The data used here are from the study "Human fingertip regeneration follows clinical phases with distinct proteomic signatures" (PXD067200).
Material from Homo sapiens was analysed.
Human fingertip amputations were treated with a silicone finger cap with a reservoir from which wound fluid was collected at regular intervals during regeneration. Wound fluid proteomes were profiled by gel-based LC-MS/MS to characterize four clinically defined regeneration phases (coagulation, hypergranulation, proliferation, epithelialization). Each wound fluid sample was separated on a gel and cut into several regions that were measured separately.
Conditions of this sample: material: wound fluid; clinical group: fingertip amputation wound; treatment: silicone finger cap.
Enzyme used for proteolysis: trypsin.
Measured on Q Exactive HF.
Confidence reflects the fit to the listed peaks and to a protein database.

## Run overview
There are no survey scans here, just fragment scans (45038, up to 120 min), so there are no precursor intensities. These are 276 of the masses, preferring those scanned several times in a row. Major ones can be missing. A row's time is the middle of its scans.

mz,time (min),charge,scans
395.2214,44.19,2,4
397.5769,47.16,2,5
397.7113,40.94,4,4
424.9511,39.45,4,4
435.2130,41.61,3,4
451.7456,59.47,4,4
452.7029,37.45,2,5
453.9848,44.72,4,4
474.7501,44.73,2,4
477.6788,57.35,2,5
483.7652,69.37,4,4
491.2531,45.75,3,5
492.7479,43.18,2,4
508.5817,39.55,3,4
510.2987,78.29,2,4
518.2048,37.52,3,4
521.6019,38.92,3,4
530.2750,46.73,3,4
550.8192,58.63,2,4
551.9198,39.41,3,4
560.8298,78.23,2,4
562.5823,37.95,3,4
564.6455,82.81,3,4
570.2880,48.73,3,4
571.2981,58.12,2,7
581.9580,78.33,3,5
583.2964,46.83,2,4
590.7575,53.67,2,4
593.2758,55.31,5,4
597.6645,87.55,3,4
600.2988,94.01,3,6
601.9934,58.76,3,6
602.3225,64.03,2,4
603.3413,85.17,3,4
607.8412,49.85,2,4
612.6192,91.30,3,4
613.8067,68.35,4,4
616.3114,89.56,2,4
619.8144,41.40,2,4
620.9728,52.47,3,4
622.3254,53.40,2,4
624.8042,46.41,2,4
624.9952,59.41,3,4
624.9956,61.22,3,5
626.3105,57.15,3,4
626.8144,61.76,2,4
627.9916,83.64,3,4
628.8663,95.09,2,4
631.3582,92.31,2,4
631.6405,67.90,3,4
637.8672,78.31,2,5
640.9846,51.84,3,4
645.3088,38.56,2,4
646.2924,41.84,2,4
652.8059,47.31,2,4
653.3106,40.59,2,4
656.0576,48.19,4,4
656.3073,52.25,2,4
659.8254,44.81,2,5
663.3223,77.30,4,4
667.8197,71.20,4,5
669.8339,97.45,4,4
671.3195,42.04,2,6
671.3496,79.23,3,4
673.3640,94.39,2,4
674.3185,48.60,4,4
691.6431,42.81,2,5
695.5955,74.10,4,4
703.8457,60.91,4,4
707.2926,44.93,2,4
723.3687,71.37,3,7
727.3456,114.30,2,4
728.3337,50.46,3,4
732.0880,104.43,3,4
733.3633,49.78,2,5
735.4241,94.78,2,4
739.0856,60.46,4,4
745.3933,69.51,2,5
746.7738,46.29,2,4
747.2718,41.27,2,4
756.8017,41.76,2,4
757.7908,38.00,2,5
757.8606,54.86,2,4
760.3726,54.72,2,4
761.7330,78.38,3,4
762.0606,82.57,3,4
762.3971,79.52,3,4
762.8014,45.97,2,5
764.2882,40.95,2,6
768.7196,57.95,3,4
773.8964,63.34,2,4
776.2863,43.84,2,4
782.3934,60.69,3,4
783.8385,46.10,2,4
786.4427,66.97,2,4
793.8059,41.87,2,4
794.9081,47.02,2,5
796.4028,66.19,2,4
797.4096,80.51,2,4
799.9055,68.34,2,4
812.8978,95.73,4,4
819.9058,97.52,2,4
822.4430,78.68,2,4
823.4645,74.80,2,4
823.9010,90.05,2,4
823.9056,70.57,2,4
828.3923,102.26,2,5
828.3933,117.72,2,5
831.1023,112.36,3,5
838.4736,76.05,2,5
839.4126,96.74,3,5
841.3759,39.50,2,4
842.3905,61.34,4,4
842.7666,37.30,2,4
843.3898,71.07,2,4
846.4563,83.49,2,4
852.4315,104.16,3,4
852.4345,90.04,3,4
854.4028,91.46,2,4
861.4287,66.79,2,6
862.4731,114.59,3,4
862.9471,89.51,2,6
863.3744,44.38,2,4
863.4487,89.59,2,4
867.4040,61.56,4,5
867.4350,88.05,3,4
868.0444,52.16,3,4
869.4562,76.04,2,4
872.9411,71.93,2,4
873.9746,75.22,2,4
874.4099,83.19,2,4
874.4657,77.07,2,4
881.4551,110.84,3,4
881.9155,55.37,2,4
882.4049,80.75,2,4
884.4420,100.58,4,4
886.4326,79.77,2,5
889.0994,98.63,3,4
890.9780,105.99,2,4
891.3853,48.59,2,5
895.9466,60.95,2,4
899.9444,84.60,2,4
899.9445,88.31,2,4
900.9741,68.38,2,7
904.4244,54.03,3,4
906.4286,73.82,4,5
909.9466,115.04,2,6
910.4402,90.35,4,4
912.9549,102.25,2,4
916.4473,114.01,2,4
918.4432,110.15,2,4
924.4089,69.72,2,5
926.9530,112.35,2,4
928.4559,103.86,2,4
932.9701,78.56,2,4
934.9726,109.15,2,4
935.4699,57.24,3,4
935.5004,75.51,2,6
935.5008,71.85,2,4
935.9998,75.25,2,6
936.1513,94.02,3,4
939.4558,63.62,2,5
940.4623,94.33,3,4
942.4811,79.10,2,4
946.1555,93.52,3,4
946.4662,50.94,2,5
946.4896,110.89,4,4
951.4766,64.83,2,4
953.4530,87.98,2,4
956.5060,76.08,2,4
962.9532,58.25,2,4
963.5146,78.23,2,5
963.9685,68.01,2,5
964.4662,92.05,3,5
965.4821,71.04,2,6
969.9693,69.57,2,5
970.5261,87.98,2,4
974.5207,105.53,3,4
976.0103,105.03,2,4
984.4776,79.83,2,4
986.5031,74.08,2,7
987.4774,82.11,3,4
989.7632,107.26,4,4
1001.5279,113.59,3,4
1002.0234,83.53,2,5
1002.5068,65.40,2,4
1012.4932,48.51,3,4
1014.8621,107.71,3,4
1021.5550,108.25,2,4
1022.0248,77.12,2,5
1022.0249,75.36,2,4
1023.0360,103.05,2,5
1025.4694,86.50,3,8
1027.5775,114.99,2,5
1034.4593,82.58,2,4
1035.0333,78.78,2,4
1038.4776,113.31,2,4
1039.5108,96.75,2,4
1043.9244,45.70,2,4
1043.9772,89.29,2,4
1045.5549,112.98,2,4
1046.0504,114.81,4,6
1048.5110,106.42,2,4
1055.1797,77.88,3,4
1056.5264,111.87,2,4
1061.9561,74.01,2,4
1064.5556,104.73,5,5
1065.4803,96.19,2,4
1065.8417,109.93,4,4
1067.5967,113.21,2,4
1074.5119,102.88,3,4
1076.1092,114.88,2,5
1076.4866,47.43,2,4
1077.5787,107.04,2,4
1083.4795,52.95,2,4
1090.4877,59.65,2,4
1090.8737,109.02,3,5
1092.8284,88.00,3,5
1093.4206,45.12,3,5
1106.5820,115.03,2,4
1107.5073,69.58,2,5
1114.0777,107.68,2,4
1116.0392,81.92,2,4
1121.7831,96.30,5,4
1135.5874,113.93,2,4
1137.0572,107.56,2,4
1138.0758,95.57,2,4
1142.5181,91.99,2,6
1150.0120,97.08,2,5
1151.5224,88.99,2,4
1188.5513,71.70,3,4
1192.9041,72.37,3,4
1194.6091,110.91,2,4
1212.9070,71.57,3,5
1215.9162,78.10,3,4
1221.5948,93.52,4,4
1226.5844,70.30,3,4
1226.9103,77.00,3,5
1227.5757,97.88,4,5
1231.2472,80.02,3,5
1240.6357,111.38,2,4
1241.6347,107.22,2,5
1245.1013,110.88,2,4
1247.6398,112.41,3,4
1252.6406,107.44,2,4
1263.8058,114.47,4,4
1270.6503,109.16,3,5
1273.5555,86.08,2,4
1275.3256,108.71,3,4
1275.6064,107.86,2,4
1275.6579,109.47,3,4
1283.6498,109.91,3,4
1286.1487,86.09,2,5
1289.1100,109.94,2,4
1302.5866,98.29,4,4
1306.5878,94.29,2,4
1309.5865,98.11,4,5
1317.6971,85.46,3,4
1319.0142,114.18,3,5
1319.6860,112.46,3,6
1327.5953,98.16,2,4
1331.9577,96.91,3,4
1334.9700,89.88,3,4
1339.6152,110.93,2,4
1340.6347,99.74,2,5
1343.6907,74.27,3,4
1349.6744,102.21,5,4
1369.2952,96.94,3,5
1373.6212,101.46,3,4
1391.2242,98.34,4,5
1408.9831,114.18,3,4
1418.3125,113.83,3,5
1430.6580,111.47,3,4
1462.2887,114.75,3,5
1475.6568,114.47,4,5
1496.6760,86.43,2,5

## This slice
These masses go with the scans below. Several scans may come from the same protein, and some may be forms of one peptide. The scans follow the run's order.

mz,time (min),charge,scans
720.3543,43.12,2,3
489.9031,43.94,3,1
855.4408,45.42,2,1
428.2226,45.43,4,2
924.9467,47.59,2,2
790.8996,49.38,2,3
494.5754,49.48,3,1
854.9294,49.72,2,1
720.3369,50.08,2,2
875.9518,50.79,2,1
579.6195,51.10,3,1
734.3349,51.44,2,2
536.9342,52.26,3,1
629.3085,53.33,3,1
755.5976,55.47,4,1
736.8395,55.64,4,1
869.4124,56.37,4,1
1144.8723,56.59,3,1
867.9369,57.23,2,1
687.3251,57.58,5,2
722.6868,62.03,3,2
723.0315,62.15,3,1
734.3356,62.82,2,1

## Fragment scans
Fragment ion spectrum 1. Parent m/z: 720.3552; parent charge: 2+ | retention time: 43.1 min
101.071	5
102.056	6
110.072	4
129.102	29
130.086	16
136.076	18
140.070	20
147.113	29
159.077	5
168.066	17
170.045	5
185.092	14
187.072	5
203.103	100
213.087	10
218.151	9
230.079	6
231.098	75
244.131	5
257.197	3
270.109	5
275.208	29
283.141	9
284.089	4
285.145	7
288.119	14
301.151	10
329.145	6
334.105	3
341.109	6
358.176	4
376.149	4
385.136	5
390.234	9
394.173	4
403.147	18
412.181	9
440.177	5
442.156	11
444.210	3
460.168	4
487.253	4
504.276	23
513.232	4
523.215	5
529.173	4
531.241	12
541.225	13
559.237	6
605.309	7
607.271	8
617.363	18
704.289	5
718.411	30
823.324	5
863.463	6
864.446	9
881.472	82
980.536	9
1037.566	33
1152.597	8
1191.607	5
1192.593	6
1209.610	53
Peak labels:
y1 +K	147.113
y2 +K	275.208
y3 +D	390.234
y4 +N	504.276
y5 +L	617.363
y6 +T	718.411
y7 +Y	881.472
y8 +V	980.536
y9 +G	1037.566
y10 +D	1152.597
y11 +G	1209.610
y11^2	605.309
b2 +TE	231.098
b3 +G	288.119
b4 +D	403.147
b5 +G	460.168
b6 +V	559.237
y1-18	129.102
y1-17	130.086
y2-18	257.197
y4-17	487.253
y7-18	863.463
y7-17	864.446
y11-18	1191.607
y11-17	1192.593
b2-18	213.087
b3-18	270.109
b4-18	385.136
b5-18	442.156
b6-18	541.225
b7-18	704.289
a2	203.103
a6	531.241
int. EG-28	159.077
int. EG	187.072
int. ND	230.079
int. DK	244.131
int. GDGV	329.145
int. TLND	444.210
imm E	102.056
imm Y	136.076
Proposed peptide: TEGDGVYTLNDKK
Certainty: secure, 99%
Source protein: Haptoglobin (HP, P00738) (or a close relative)

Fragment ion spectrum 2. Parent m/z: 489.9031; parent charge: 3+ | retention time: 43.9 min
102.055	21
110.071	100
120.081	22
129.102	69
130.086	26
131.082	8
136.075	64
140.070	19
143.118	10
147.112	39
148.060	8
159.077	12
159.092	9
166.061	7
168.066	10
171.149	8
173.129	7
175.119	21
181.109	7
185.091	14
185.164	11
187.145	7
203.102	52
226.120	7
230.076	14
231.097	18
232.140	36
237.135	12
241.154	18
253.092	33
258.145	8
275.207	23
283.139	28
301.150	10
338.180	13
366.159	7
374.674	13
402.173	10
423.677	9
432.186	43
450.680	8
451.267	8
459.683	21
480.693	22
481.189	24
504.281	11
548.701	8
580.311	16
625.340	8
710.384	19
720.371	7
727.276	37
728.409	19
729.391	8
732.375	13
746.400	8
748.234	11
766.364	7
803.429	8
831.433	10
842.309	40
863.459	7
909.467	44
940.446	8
Against scan 1, this peptide measures about 27.99 Da heavier. The peaks in common include scan 1's b2, y1, y2 and y4. Moved by the same mass: that scan's y6 to 746.400, y7 to 909.467.
Peak labels:
y1 +K	147.112
y2 +K	275.207
y4 +ND	504.281
y6 +T[Formyl]L	746.400
y7 +Y	909.467
b2 +TE	231.097
y1-18	129.102
y1-17	130.086
a2	203.102
int. GDG	230.076
imm E	102.055
imm Y	136.075
Proposed peptide: TEGDGVYT[Formyl]LNDKK
Certainty: probable, 85%
Lower-ranked matches: something unlisted (outside chance, 15%)
Source protein: Haptoglobin (HP, P00738) (or a close relative)

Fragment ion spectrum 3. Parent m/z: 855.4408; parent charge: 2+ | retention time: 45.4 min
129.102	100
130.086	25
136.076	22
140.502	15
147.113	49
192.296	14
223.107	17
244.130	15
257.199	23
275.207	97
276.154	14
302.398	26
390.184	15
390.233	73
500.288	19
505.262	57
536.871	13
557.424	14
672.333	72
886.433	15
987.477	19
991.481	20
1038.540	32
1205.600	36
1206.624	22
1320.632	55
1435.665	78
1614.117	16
Compared with scan 1, the neutral mass is about 270.17 Da heavier. Shared peaks include scan 1's y1, y2 and y3.
Peak labels:
y1 +K	147.113
y2 +K	275.207
y3 +D	390.233
y4 +N[Deamidated]	505.262
y9	1038.540
b4	500.288
b6 +GD	672.333
b9 +GVY	991.481
b11 +TL	1205.600
b12 +N[Deamidated]	1320.632
b13 +D	1435.665
y1-18	129.102
y1-17	130.086
y2-18	257.199
int. DK	244.130
imm Y	136.076
Proposed peptide: LRTEGDGVYTLN[Deamidated]DKK
Certainty: secure, 99%
Source protein: Haptoglobin (HP, P00738) (or a close relative)

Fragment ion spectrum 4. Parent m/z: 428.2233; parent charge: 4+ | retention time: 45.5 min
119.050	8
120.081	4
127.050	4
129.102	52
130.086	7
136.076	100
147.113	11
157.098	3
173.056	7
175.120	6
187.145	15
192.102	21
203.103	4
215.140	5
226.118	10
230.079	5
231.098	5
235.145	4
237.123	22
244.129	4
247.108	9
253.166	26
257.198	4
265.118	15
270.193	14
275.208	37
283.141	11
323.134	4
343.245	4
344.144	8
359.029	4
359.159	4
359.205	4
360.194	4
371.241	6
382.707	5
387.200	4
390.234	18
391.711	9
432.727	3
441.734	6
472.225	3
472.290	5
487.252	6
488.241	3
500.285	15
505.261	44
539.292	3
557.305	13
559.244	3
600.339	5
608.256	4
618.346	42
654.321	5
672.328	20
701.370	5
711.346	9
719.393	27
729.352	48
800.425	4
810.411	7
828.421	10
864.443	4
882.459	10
Same neutral mass as scan 3, in a different charge state and at about the same time. The peaks in common include scan 3's b4, b6, y1, y2, y3 and y4.
Peak labels:
y1 +K	147.113
y2 +K	275.208
y3 +D	390.234
y4 +N[Deamidated]	505.261
y5 +L	618.346
y6 +T	719.393
y7 +Y	882.459
y7^2	441.734
b2 +LR	270.193
b3 +T	371.241
b4 +E	500.285
b5 +G	557.305
b6 +D	672.328
b7 +G	729.352
b8 +V	828.421
y1-18	129.102
y1-17	130.086
y2-18	257.198
y4-18	487.252
y4-17	488.241
y4-18^2	244.129
y5-18	600.339
y7-18	864.443
y7-18^2	432.727
b2-17	253.166
b5-18	539.292
b6-18	654.321
b7-18	711.346
b8-18	810.411
a3	343.245
a4	472.290
a8	800.425
int. GV	157.098
int. GD	173.056
int. TL-28	187.145
int. TE-28	203.103
int. TL	215.140
int. GDG	230.079
int. TE	231.098
int. YT-28	237.123
int. YT-18	247.108
int. YT	265.118
int. LN[Deamidated]D	344.144
int. N[Deamidated]DK	359.159
int. RTE	387.200
imm Y	136.076
Proposed peptide: LRTEGDGVYTLN[Deamidated]DKK
Certainty: secure, 99%
Source protein: Haptoglobin (HP, P00738) (or a close relative)

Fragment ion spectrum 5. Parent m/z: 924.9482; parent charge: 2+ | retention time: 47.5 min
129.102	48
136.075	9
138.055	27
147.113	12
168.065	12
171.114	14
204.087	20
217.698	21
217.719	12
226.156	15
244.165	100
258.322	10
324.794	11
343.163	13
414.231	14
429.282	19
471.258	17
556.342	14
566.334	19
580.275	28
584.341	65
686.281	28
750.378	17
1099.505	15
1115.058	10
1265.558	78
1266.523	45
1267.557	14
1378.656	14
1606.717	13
Peak labels:
y1 +K	147.113
y2 +P	244.165
y4 +GK	429.282
y5 +C[Trioxidation]	580.275
y7 +AV	750.378
y11	1265.558
y12 +L	1378.656
b2 +AV	171.114
b4 +GD	343.163
b5 +K	471.258
b6 +L	584.341
b10	1099.505
y1-18	129.102
y2-18	226.156
b6-18	566.334
a6	556.342
int. PEC[Carbamidomethyl]EAV	686.281
Proposed peptide: AVGDKLPEC[Carbamidomethyl]EAVC[Trioxidation]GKPK
Certainty: probable, 90%
Source protein: Haptoglobin (HP, P00738) (or a close relative)

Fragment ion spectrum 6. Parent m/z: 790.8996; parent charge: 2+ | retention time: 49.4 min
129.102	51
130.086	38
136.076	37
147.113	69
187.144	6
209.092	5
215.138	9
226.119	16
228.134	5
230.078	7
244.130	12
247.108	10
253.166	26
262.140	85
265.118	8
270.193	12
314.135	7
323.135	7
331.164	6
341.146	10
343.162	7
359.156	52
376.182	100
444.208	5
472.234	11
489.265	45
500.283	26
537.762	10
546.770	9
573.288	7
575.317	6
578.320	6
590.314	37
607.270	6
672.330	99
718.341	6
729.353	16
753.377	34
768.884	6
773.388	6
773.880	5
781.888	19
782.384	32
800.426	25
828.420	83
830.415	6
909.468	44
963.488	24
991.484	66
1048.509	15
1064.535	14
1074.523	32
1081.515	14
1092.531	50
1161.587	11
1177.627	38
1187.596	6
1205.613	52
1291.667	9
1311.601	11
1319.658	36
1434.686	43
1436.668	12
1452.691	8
Against scan 4, this peptide measures about 129.08 Da lighter. Shared peaks include that scan's b2, b4, b6, b7, b8 and y1. Moved by the same mass: scan 4's y4 to 376.182 (y3 here), y5 to 489.265 (y4 here), y6 to 590.314 (y5 here), y7 to 753.377 (y6 here).
Peak labels:
y1 +K	147.113
y2 +D	262.140
y3 +N	376.182
y4 +L	489.265
y5 +T	590.314
y6 +Y	753.377
y8 +GV	909.468
y10 +GD	1081.515
y12 +TE	1311.601
b2 +LR	270.193
b4 +TE	500.283
b6 +GD	672.330
b7 +G	729.353
b8 +V	828.420
b9 +Y	991.484
b10 +T	1092.531
b10^2	546.770
b11 +L	1205.613
b12 +N	1319.658
b13 +D	1434.686
y1-18	129.102
y1-17	130.086
y2-18	244.130
y3-17	359.156
y5-17	573.288
b2-17	253.166
b10-18	1074.523
b10-18^2	537.762
b11-18	1187.596
a8	800.426
a9	963.488
a10	1064.535
a11	1177.627
a12	1291.667
precursor-18^2	781.888
precursor-17^2	782.384
int. TL-28	187.144
int. TL	215.138
int. LN	228.134
int. ND	230.078
int. YT-18	247.108
int. YT	265.118
int. LND	343.162
int. TLND	444.208
imm Y	136.076
Proposed peptide: LRTEGDGVYTLNDK
Certainty: secure, 99%
Source protein: Haptoglobin (HP, P00738) (or a close relative)

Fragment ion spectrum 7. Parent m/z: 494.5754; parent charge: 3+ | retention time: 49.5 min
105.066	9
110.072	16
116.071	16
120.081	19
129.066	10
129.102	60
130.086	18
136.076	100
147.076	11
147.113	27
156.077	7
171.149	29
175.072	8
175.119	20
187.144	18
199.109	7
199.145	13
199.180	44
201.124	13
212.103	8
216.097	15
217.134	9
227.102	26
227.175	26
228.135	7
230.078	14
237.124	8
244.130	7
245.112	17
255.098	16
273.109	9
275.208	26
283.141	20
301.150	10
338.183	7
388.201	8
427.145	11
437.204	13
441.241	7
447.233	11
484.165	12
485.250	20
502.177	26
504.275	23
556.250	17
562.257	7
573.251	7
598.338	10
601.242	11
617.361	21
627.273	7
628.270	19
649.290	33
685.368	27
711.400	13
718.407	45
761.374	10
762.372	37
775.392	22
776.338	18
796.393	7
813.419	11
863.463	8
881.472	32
Compared with scan 1, this peptide measures about 42.01 Da heavier. Recurring here: that scan's y1, y2, y4, y5, y6 and y7. Moved by the same mass: that scan's b2 to 273.109, b5 to 502.177, b6 to 601.242.
Peak labels:
y1 +K	147.113
y2 +K	275.208
y4 +ND	504.275
y5 +L	617.361
y6 +T	718.407
y7 +Y	881.472
y7^2	441.241
b2 +[Acetyl]-TE	273.109
b5 +GDG	502.177
b6 +V	601.242
y1-18	129.102
y1-17	130.086
y4-17^2	244.130
y7-18	863.463
b2-18	255.098
b4-18	427.145
b5-18	484.165
a1	116.071
a2	245.112
a6	573.251
int. GDG	230.078
imm Y	136.076
Proposed peptide: [Acetyl]-TEGDGVYTLNDKK
Certainty: probable, 90%
Source protein: Haptoglobin (HP, P00738) (or a close relative)

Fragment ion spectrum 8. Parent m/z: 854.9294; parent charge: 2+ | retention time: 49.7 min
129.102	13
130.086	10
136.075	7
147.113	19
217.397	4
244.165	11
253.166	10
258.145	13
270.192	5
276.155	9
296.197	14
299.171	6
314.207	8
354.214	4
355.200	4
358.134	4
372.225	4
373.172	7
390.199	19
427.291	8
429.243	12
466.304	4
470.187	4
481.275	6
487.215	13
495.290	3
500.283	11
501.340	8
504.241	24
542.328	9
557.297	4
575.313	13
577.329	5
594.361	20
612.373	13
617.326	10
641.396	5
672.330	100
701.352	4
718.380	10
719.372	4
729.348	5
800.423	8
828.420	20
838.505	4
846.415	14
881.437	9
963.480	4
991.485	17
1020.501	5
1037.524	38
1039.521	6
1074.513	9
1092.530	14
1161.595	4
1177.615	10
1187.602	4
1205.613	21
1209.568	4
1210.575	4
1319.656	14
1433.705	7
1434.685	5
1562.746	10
Peak labels:
y1 +K	147.113
y2 +E	276.155
y3 +N	390.199
y4 +N	504.241
y5 +L	617.326
y6 +T	718.380
y7 +Y	881.437
y9 +GV	1037.524
y11 +GD	1209.568
b2 +LR	270.192
b4 +TE	500.283
b5 +G	557.297
b6 +D	672.330
b7 +G	729.348
b8 +V	828.420
b9 +Y	991.485
b10 +T	1092.530
b11 +L	1205.613
b12 +N	1319.656
b13 +N	1433.705
b14 +E	1562.746
y1-18	129.102
y1-17	130.086
y2-18	258.145
y3-17	373.172
y4-17	487.215
y6-17	701.352
y8-17	963.480
y9-17	1020.501
b2-17	253.166
b3-17	354.214
b10-18	1074.513
b11-18	1187.602
a8	800.423
a11	1177.615
precursor-17^2	846.415
int. NNE	358.134
imm Y	136.075
y11 M+1	1210.575
Proposed peptide: LRTEGDGVYTLNNEK
Certainty: secure, 99%
Source protein: Haptoglobin (HP, P00738)

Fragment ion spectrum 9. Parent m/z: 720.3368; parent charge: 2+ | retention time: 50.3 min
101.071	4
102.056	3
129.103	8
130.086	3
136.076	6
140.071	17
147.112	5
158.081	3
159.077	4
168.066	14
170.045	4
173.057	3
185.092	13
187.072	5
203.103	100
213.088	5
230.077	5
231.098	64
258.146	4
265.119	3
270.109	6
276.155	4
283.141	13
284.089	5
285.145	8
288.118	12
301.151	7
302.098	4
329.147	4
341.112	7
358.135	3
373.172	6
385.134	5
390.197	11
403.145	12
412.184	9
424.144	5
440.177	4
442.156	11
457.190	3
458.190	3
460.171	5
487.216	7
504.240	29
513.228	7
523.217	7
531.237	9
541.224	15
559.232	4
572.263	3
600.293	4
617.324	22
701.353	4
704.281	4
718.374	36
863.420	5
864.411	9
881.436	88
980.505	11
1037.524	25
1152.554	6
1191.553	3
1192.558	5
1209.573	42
Compared with scan 8, this peptide measures about 269.19 Da lighter. The peaks in common include scan 8's y2, y3, y4, y5, y6, y7, y9 and y11. Shifted by that mass: that scan's b4 to 231.098 (b2 here), b5 to 288.118 (b3 here), b6 to 403.145 (b4 here), b7 to 460.171 (b5 here), b8 to 559.232 (b6 here).
Peak labels:
y1 +K	147.112
y2 +E	276.155
y3 +N	390.197
y4 +N	504.240
y5 +L	617.324
y6 +T	718.374
y7 +Y	881.436
y8 +V	980.505
y9 +G	1037.524
y10 +D	1152.554
y11 +G	1209.573
b2 +TE	231.098
b3 +G	288.118
b4 +D	403.145
b5 +G	460.171
b6 +V	559.232
y1-18	129.103
y1-17	130.086
y2-18	258.146
y3-17	373.172
y4-17	487.216
y5-17	600.293
y6-17	701.353
y7-18	863.420
y7-17	864.411
y11-18	1191.553
y11-17	1192.558
b2-18	213.088
b3-18	270.109
b4-18	385.134
b5-18	442.156
b6-18	541.224
b7-18	704.281
a2	203.103
a6	531.237
int. EG-28	159.077
int. GD	173.057
int. EG	187.072
int. GDG	230.077
int. YT	265.119
int. EGD-18	284.089
int. EGD	302.098
int. GDGV	329.147
int. NNE	358.135
imm E	102.056
imm Y	136.076
Proposed peptide: TEGDGVYTLNNEK
Certainty: secure, 99%
Source protein: Haptoglobin (HP, P00738)

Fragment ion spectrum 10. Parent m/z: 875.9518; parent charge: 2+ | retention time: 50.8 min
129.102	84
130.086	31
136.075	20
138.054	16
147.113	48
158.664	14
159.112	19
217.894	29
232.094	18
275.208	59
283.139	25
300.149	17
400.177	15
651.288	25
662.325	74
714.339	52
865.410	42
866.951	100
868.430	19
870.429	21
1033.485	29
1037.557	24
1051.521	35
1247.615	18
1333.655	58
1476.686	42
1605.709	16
Peak labels:
y1 +K	147.113
y2 +K	275.208
y9	1037.557
b6	714.339
b8 +GV	870.429
b9 +Y	1033.485
b11 +TL	1247.615
b13 +ND	1476.686
y1-18	129.102
y1-17	130.086
precursor-18^2	866.951
imm Y	136.075
Proposed peptide: [Acetyl]-LRTEGDGVYTLNDKK
Certainty: outside chance, 30%
Lower-ranked matches: something unlisted (favoured, 70%)
Source protein: Haptoglobin (HP, P00738) (or a close relative), if the peptide is right

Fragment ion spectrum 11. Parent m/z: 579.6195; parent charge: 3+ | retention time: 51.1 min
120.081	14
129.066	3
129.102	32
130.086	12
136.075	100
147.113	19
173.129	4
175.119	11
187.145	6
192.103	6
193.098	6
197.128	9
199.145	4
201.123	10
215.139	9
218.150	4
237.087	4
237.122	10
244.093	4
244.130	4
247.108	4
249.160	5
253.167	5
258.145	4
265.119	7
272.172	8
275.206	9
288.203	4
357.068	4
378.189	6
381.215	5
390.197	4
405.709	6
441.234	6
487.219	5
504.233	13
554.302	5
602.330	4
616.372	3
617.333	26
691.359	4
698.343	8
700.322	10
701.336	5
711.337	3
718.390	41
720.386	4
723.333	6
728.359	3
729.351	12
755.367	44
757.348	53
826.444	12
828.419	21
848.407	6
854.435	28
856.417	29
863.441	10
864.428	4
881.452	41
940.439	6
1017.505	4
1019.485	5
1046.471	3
Compared with scan 8, the neutral mass is about 27.99 Da heavier. Shared peaks include scan 8's y1, y3, y4, y5 and y7. Shifted by that mass: that scan's b6 to 700.322, b7 to 757.348, b8 to 856.417, b9 to 1019.485.
Peak labels:
y1 +K	147.113
y3 +NE	390.197
y4 +N	504.233
y5 +L	617.333
y7 +YT	881.452
b6	700.322
b7 +G	757.348
b8 +V	856.417
b9 +Y	1019.485
y1-18	129.102
y1-17	130.086
y2-18	258.145
y4-17	487.219
y6-17	701.336
y7-18	863.441
b2-17	253.167
a7	729.351
a8	828.419
int. TL-28	187.145
int. TL-18	197.128
int. TL	215.139
int. YT-28	237.122
int. NE	244.093
int. YT-18	247.108
int. YT	265.119
imm Y	136.075
Proposed peptide: LRT[Formyl]EGDGVYTLNNEK
Certainty: favoured, 75%
Lower-ranked matches: something unlisted (outside chance, 25%)
Source protein: Haptoglobin (HP, P00738), if the peptide is right

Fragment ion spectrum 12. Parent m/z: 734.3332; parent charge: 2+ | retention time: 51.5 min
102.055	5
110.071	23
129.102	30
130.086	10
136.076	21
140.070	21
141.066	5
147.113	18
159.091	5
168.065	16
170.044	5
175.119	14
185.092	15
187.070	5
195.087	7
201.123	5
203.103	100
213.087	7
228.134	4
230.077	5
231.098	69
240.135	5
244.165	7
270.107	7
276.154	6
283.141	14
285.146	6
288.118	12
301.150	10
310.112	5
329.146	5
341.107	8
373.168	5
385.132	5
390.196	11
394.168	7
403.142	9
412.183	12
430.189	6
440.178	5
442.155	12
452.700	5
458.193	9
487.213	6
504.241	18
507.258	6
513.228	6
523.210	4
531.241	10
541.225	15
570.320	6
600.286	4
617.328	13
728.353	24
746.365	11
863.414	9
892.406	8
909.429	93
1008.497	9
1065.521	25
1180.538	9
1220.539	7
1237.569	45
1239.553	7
Against scan 9, this peptide measures about 27.99 Da heavier. Shared peaks include scan 9's b2, b3, b4, y1, y2, y3, y4 and y5. Shifted by that mass: that scan's y6 to 746.365, y7 to 909.429, y8 to 1008.497, y9 to 1065.521, y10 to 1180.538.
Peak labels:
y1 +K	147.113
y2 +E	276.154
y3 +N	390.196
y4 +N	504.241
y5 +L	617.328
y6 +T[Formyl]	746.365
y7 +Y	909.429
y8 +V	1008.497
y9 +G	1065.521
y10 +D	1180.538
y11 +G	1237.569
b2 +TE	231.098
b3 +G	288.118
b4 +D	403.142
y1-18	129.102
y1-17	130.086
y3-17	373.168
y4-17	487.213
y6-18	728.353
y7-17	892.406
y11-17	1220.539
b2-18	213.087
b3-18	270.107
b4-18	385.132
b5-18	442.155
b6-18	541.225
a2	203.103
int. EG	187.070
int. LN	228.134
int. GDG	230.077
int. GDGV	329.146
imm E	102.055
imm Y	136.076
Proposed peptide: TEGDGVYT[Formyl]LNNEK
Certainty: probable, 90%
Source protein: Haptoglobin (HP, P00738)

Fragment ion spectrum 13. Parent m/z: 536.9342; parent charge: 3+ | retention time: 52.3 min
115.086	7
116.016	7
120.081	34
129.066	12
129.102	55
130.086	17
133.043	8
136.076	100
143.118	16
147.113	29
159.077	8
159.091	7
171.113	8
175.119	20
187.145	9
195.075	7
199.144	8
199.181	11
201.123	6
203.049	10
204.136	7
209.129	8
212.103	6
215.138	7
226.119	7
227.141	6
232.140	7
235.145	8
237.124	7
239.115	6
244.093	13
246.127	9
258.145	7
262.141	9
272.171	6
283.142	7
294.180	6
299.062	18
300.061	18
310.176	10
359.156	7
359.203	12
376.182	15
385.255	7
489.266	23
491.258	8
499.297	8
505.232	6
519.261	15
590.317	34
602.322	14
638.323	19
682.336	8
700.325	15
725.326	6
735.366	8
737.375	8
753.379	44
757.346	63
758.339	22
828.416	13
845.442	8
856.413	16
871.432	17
Relative to scan 6, this peptide measures about 28.00 Da heavier. Recurring here: that scan's y1, y2, y3, y4, y5 and y6. Shifted by that mass: scan 6's b6 to 700.325, b7 to 757.346, b8 to 856.413.
Peak labels:
y1 +K	147.113
y2 +D	262.141
y3 +N	376.182
y4 +L	489.266
y5 +T	590.317
y6 +Y	753.379
b6	700.325
b7 +G	757.346
b8 +V	856.413
y1-18	129.102
y1-17	130.086
y3-17	359.156
y6-18	735.366
a8	828.416
int. TL-28	187.145
int. TL	215.138
imm Y	136.076
Proposed peptide: LRT[Formyl]EGDGVYTLNDK
Certainty: uncertain, 50%
Lower-ranked matches: [Formyl]-LRTEGDGVYTLNDK (outside chance, 30%); something unlisted (outside chance, 20%)
Source protein: Haptoglobin (HP, P00738) (or a close relative), if the peptide is right

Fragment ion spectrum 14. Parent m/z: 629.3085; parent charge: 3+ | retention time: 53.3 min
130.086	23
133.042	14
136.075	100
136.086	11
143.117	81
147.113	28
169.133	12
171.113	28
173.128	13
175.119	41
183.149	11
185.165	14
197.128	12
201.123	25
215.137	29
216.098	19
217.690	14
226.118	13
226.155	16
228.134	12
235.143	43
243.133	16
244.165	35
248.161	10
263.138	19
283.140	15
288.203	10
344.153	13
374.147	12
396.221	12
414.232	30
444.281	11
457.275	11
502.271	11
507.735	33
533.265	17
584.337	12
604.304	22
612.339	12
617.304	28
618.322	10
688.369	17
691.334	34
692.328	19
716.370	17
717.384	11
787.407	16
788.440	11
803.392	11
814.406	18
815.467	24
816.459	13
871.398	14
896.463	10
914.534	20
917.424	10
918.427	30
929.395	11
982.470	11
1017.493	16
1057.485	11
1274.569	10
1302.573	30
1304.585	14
Against scan 5, the neutral mass is about 37.02 Da heavier. Recurring here: scan 5's b2, b6, y1 and y2. Moved by the same mass: that scan's y5 to 617.304, y7 to 787.407, y11 to 1302.573.
Peak labels:
y1 +K	147.113
y2 +P	244.165
y4 +GK[Formyl]	457.275
y5 +C[Carbamidomethyl]	617.304
y6 +V	716.370
y7 +A	787.407
y11	1302.573
b2 +AV	171.113
b3 +G	228.134
b6 +DKL	584.337
y1-17	130.086
y2-18	226.155
a2	143.117
int. C[Carbamidomethyl]GK[Formyl]	374.147
int. GDKL	414.232
imm C(cam)	133.042
Proposed peptide: AVGDKLPEC[Carbamidomethyl]EAVC[Carbamidomethyl]GK[Formyl]PK
Certainty: probable, 90%
Source protein: Haptoglobin (HP, P00738) (or a close relative)

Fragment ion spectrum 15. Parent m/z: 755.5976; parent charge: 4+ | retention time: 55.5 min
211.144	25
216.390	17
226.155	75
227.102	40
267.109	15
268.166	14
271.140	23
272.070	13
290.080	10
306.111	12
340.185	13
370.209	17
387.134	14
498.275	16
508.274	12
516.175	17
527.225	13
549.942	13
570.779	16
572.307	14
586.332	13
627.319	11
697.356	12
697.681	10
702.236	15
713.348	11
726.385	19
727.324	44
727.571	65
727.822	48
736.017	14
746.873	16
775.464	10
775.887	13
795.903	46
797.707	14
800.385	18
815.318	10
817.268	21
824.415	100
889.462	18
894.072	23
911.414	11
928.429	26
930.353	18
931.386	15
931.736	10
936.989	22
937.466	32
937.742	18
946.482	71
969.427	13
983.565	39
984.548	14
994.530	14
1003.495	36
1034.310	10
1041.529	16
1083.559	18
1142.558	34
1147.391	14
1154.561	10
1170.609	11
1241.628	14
Peak labels: none made
Proposed peptide: unknown

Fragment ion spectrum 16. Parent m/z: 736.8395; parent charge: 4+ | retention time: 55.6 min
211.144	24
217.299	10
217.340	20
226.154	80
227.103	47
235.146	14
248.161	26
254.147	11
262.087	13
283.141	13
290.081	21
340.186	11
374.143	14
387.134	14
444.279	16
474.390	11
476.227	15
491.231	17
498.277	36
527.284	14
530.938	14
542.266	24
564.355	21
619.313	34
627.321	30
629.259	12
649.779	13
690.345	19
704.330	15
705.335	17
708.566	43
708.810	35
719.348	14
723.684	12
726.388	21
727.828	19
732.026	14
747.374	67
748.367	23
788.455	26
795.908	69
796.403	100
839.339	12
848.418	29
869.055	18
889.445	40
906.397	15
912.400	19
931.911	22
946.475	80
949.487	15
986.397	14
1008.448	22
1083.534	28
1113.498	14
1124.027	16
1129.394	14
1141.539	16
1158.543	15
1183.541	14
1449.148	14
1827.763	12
Peak labels:
y4	498.277
y5 +E	627.321
y6 +V	726.388
y7 +Y	889.445
y8 +G	946.475
y9 +H	1083.534
y9^2	542.266
y13^2	747.374
y14^2 +P	795.908
y14^3	530.938
y21^2	1158.543
y23^3 +C[Carbamidomethyl]E	869.055
y25^4 +PE	708.566
b2 +LP	211.144
b3 +E	340.186
b5 +C[Carbamidomethyl]E	629.259
b10	1129.394
b15^2	839.339
y12-17^2	690.345
int. PEC[Carbamidomethyl]	387.134
y14^2 M+1	796.403
Proposed peptide: LPEC[Carbamidomethyl]EAD[Dehydrated]DGC[Carbamidomethyl]PKPPEIAHGYVEHSVR
Certainty: uncertain, 45%
Lower-ranked matches: LPEC[Carbamidomethyl]EADD[Dehydrated]GC[Carbamidomethyl]PKPPEIAHGYVEHSVR (uncertain, 45%); something unlisted (outside chance, 10%)
Source protein: Haptoglobin (HP, P00738)

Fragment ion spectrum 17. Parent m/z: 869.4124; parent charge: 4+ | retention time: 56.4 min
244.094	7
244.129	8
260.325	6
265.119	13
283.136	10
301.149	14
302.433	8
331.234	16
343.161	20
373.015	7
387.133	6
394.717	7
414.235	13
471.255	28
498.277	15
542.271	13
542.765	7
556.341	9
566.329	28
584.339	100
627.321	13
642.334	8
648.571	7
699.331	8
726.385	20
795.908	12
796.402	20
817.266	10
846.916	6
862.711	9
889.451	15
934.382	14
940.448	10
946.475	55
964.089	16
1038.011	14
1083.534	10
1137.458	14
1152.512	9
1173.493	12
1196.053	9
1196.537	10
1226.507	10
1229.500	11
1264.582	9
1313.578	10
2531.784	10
Peak labels:
y4	498.277
y5 +E	627.321
y6 +V	726.385
y7 +Y	889.451
y8 +G	946.475
y9 +H	1083.534
y9^2	542.271
y14^2	795.908
y18^2	1038.011
b4	343.161
b5 +K	471.255
b6 +L	584.339
b22^2	1196.537
b24^3 +HG	862.711
b6-18	566.329
b17-17^2	934.382
a6	556.341
int. DK	244.129
int. GDK	301.149
int. PEC[Carbamidomethyl]	387.133
int. GDKL	414.235
Proposed peptide: AVGDKLPEC[Carbamidomethyl]EADDGC[Carbamidomethyl]PK[Acetyl]PPEIAHGYVEHSVR
Certainty: outside chance, 35%
Lower-ranked matches: something unlisted (favoured, 65%)
Source protein: Haptoglobin (HP, P00738), if the peptide is right

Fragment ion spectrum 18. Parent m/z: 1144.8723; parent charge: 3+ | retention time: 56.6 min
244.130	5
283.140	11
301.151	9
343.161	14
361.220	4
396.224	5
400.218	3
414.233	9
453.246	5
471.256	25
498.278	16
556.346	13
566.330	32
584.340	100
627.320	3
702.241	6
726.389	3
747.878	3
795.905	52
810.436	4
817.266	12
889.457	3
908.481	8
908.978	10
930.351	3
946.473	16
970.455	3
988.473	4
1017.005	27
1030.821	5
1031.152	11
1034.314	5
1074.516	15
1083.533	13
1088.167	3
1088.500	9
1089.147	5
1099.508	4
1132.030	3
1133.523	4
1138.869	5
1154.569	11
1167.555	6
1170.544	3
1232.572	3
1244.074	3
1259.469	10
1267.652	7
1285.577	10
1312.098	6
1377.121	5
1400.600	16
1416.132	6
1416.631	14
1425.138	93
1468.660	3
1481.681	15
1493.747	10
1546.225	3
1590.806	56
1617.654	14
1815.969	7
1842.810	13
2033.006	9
Peak labels:
y3 +SVR	361.220
y4 +H	498.278
y5 +E	627.320
y6 +V	726.389
y7 +Y	889.457
y8 +G	946.473
y9 +H	1083.533
y10 +A	1154.569
y11 +I	1267.652
y13 +PE	1493.747
y14 +P	1590.806
y14^2	795.905
y16 +PK	1815.969
y16^2	908.481
y18 +GC[Carbamidomethyl]	2033.006
y18^2	1017.005
y19^2 +D	1074.516
y20^2 +D	1132.030
y21^2 +A	1167.555
y23^2 +C[Carbamidomethyl]E	1312.098
y25^2 +PE	1425.138
y26^2 +L	1481.681
y29^3 +GDK	1088.167
b4	343.161
b5 +K	471.256
b6 +L	584.340
b8 +PE	810.436
b9 +C[Carbamidomethyl]	970.455
b10 +E	1099.508
b11 +A	1170.544
b12 +D	1285.577
b13 +D	1400.600
b15 +GC[Carbamidomethyl]	1617.654
b17 +PK	1842.810
b23^2	1244.074
y25-18^2	1416.132
y25-17^2	1416.631
b5-18	453.246
b6-18	566.330
a6	556.346
precursor-18^3	1138.869
int. DK	244.130
int. GDK	301.151
int. VGDK	400.218
int. GDKL	414.233
int. PEC[Carbamidomethyl]EAD	702.241
y16^2 M+1	908.978
y29^3 M+1	1088.500
Proposed peptide: AVGDKLPEC[Carbamidomethyl]EADDGC[Carbamidomethyl]PKPPEIAHGYVEHSVR
Certainty: secure, 99%
Source protein: Haptoglobin (HP, P00738)

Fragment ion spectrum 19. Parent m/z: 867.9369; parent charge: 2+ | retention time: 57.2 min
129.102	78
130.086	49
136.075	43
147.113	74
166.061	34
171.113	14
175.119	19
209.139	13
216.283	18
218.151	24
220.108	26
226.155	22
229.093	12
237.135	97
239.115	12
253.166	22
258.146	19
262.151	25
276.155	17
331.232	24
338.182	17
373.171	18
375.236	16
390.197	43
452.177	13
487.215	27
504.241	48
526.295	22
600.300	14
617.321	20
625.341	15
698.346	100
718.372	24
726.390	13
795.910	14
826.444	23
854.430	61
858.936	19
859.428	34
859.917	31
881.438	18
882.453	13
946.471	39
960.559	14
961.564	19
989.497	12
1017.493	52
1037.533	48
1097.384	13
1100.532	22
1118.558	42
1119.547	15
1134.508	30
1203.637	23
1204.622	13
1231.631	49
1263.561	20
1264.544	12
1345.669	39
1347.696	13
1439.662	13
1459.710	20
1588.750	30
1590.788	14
Relative to scan 8, this peptide measures about 26.02 Da heavier. Recurring here: that scan's y1, y2, y3, y4, y5, y6, y7 and y9. Shifted by that mass: scan 8's b4 to 526.295, b6 to 698.346, b8 to 854.430, b9 to 1017.493, b10 to 1118.558.
Peak labels:
y1 +K	147.113
y2 +E	276.155
y3 +N	390.197
y4 +N	504.241
y5 +L	617.321
y6 +T	718.372
y7 +Y	881.438
y9 +GV	1037.533
y13	1439.662
b4	526.295
b6 +GD	698.346
b8 +GV	854.430
b9 +Y	1017.493
b10 +T	1118.558
b11 +L	1231.631
b12 +N	1345.669
b13 +N	1459.710
b14 +E	1588.750
y1-18	129.102
y1-17	130.086
y2-18	258.146
y3-17	373.171
y4-17	487.215
y5-17	600.300
b10-18	1100.532
a8	826.444
a9	989.497
a11	1203.637
precursor-18^2	858.936
precursor-17^2	859.428
int. NN	229.093
imm Y	136.075
Proposed peptide: [Delta:H(2)C(2)]-LRTEGDGVYTLNNEK
Certainty: favoured, 75%
Lower-ranked matches: something unlisted (outside chance, 25%)
Source protein: Haptoglobin (HP, P00738), if the peptide is right

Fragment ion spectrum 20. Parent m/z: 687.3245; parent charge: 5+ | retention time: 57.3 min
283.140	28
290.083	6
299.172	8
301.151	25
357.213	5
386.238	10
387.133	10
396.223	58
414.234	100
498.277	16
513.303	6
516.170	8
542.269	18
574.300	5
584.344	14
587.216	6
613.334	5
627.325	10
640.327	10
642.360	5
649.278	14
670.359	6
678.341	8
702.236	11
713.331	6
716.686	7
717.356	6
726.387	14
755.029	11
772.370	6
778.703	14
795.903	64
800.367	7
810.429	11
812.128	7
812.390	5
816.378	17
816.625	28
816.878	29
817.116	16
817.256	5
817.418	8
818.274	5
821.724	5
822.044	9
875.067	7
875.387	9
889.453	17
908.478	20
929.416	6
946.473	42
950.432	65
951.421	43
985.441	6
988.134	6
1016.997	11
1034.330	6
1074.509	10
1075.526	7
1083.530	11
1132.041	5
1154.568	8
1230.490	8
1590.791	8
Same neutral mass as scan 18, at another charge. The peaks in common include scan 18's y9, y10, y14, y14^2, y16^2, y18^2, y19^2 and y20^2.
Peak labels:
y4	498.277
y5 +E	627.325
y6 +V	726.387
y7 +Y	889.453
y8 +G	946.473
y9 +H	1083.530
y9^2	542.269
y10 +A	1154.568
y14	1590.791
y14^2	795.903
y16^2 +PK	908.478
y18^2 +GC[Carbamidomethyl]	1016.997
y18^3	678.341
y19^2 +D	1074.509
y19^3	716.686
y20^2 +D	1132.041
y20^3	755.029
y21^3 +A	778.703
y22^3 +E	821.724
y23^3 +C[Carbamidomethyl]	875.067
y25^3 +PE	950.432
y26^3 +L	988.134
b6	584.344
b8 +PE	810.429
int. EC[Carbamidomethyl]	290.083
int. GDK	301.151
int. DKL	357.213
int. PEC[Carbamidomethyl]	387.133
int. GDKL	414.234
int. PEC[Carbamidomethyl]EA	587.216
int. PEC[Carbamidomethyl]EAD	702.236
Proposed peptide: AVGDKLPEC[Carbamidomethyl]EADDGC[Carbamidomethyl]PKPPEIAHGYVEHSVR
Certainty: secure, 99%
Source protein: Haptoglobin (HP, P00738)

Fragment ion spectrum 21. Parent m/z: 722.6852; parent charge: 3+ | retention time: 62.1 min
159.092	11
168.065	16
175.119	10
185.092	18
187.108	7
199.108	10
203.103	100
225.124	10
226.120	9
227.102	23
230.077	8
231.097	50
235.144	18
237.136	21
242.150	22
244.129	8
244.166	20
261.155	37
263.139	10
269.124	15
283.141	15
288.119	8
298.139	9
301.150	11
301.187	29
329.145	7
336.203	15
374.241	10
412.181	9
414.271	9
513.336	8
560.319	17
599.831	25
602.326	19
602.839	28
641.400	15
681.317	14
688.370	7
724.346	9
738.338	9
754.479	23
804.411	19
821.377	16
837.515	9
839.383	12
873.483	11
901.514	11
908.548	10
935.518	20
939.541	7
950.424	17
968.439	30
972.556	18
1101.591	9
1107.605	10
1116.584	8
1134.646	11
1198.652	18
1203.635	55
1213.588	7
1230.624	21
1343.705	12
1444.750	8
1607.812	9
Against scan 9, this peptide measures about 726.37 Da heavier. Shared peaks include scan 9's b2 and b3. Moved by the same mass: that scan's y1 to 873.483 (y6 here), y3 to 1116.584 (y8 here), y4 to 1230.624 (y9 here), y5 to 1343.705 (y10 here), y6 to 1444.750 (y11 here).
Peak labels:
y2 +NK	261.155
y3 +I	374.241
y4 +W	560.319
y5 +Q	688.370
y6 +K[Carbamidomethyl]	873.483
y8 +NE	1116.584
y9 +N	1230.624
y10 +L	1343.705
y11 +T	1444.750
y12 +Y	1607.812
y12^2	804.411
b2 +TE	231.097
b3 +G	288.119
y2-17	244.129
y9-17	1213.588
a2	203.103
int. GDG	230.077
int. GDGV	329.145
imm W	159.092
Proposed peptide: TEGDGVYTLNNEK[Carbamidomethyl]QWINK
Certainty: favoured, 80%
Lower-ranked matches: TEGDGVYTLNNE[Carbamidomethyl]KQWINK (outside chance, 5%)
Source protein: Haptoglobin (HP, P00738)

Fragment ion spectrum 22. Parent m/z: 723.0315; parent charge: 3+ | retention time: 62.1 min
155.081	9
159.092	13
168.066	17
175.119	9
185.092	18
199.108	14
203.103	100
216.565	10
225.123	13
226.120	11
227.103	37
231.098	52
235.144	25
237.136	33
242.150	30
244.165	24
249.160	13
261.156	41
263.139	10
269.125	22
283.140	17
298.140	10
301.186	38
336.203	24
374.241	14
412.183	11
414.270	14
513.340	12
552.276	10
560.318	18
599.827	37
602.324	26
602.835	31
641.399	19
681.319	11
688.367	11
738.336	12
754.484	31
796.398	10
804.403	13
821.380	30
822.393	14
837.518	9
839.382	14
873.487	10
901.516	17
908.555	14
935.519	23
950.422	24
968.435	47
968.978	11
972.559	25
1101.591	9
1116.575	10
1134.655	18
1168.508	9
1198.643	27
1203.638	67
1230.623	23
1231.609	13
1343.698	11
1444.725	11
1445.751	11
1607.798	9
Peak labels:
y2 +PK	244.165
y3 +G	301.186
y4 +L	414.270
y5 +V	513.340
y6 +Q	641.399
y7 +L	754.484
y8 +M[Oxidation]	901.516
y9 +A	972.559
y10 +E	1101.591
y11 +P	1198.643
y11^2	599.827
b2 +VH	237.136
b3 +V	336.203
b5 +SE	552.276
b6 +E	681.319
b7 +G	738.336
b8 +T	839.382
b9 +E	968.435
y8-64	837.518
y9-64	908.555
y11-64	1134.655
b8-18	821.380
b9-18	950.422
int. PEA	298.140
Proposed peptide: VHVSEEGTEPEAM[Oxidation]LQVLGPK selected as M+1
Certainty: probable, 90%
Source protein: Gelsolin (GSN, P06396)

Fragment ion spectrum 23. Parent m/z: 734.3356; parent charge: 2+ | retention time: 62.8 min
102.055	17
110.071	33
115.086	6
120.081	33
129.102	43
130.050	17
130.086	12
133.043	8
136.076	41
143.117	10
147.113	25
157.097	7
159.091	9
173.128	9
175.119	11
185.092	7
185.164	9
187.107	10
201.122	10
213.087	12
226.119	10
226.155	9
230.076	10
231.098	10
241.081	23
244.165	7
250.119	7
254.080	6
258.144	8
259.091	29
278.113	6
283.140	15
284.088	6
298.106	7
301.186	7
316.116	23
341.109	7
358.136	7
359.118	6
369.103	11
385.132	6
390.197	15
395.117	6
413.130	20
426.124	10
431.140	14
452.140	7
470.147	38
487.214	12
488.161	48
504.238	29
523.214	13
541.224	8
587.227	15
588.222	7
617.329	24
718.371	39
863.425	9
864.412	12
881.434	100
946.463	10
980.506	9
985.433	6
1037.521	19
Same precursor as scan 12, but 11 min later. A modification may sit on another residue here, which would move the fragments between the two sites. The peaks in common include that scan's y1, y3, y4 and y5.
Peak labels:
y1 +K	147.113
y3 +NE	390.197
y4 +N	504.238
y5 +L	617.329
y6 +T	718.371
y7 +Y	881.434
y8 +V	980.506
y9 +G	1037.521
b1 +[Formyl]-T	130.050
b2 +E	259.091
b3 +G	316.116
b4 +D	431.140
b5 +G	488.161
b6 +V	587.227
y1-18	129.102
y1-17	130.086
y2-18	258.144
y4-17	487.214
y7-18	863.425
y7-17	864.412
b2-18	241.081
b3-18	298.106
b4-18	413.130
b5-18	470.147
a1	102.055
a2	231.098
int. GV	157.097
int. GDG	230.076
int. NNE	358.136
int. EGDG	359.118
imm Y	136.076
Proposed peptide: [Formyl]-TEGDGVYTLNNEK
Certainty: probable, 85%
Lower-ranked matches: something unlisted (outside chance, 15%)
Source protein: Haptoglobin (HP, P00738)

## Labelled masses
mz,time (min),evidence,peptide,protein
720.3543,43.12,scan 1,TEGDGVYTLNDKK,HP (or a close relative)
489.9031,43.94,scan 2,TEGDGVYT[Formyl]LNDKK,HP (or a close relative)
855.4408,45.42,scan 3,LRTEGDGVYTLN[Deamidated]DKK,HP (or a close relative)
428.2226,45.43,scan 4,LRTEGDGVYTLN[Deamidated]DKK,HP (or a close relative)
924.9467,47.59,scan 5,AVGDKLPEC[Carbamidomethyl]EAVC[Trioxidation]GKPK,HP (or a close relative)
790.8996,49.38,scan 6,LRTEGDGVYTLNDK,HP (or a close relative)
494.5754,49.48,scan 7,[Acetyl]-TEGDGVYTLNDKK,HP (or a close relative)
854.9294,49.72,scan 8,LRTEGDGVYTLNNEK,HP
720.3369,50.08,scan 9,TEGDGVYTLNNEK,HP
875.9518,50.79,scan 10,[Acetyl]-LRTEGDGVYTLNDKK (only a guess),"HP (or a close relative), if the peptide is right"
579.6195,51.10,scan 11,LRT[Formyl]EGDGVYTLNNEK (uncertain),"HP, if the peptide is right"
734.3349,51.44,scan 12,TEGDGVYT[Formyl]LNNEK,HP
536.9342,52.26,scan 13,LRT[Formyl]EGDGVYTLNDK (uncertain),"HP (or a close relative), if the peptide is right"
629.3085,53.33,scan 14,AVGDKLPEC[Carbamidomethyl]EAVC[Carbamidomethyl]GK[Formyl]PK,HP (or a close relative)
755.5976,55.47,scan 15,unknown,-
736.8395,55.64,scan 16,LPEC[Carbamidomethyl]EAD[Dehydrated]DGC[Carbamidomethyl]PKPPEIAHGYVEHSVR (site uncertain),HP
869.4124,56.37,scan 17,AVGDKLPEC[Carbamidomethyl]EADDGC[Carbamidomethyl]PK[Acetyl]PPEIAHGYVEHSVR (only a guess),"HP, if the peptide is right"
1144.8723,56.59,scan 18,AVGDKLPEC[Carbamidomethyl]EADDGC[Carbamidomethyl]PKPPEIAHGYVEHSVR,HP
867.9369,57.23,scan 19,[Delta:H(2)C(2)]-LRTEGDGVYTLNNEK (uncertain),"HP, if the peptide is right"
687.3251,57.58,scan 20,AVGDKLPEC[Carbamidomethyl]EADDGC[Carbamidomethyl]PKPPEIAHGYVEHSVR,HP
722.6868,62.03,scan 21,TEGDGVYTLNNEK[Carbamidomethyl]QWINK (site uncertain),HP
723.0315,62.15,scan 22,VHVSEEGTEPEAM[Oxidation]LQVLGPK selected as M+1,GSN
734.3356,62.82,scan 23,[Formyl]-TEGDGVYTLNNEK,HP

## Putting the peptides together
- Scans 1, 2, 3, 4, 5, 6, 7, 8, 9, 12, 14, 16, 18, 20, 21 and 23: 9 peptides of Haptoglobin (HP, P00738). These scans cover residues 58-72, 78-108 and 117-153 of its 406 residues. 4 of the peptides could also come from a close relative. Scans 10, 11, 13, 17 and 19 may belong here too.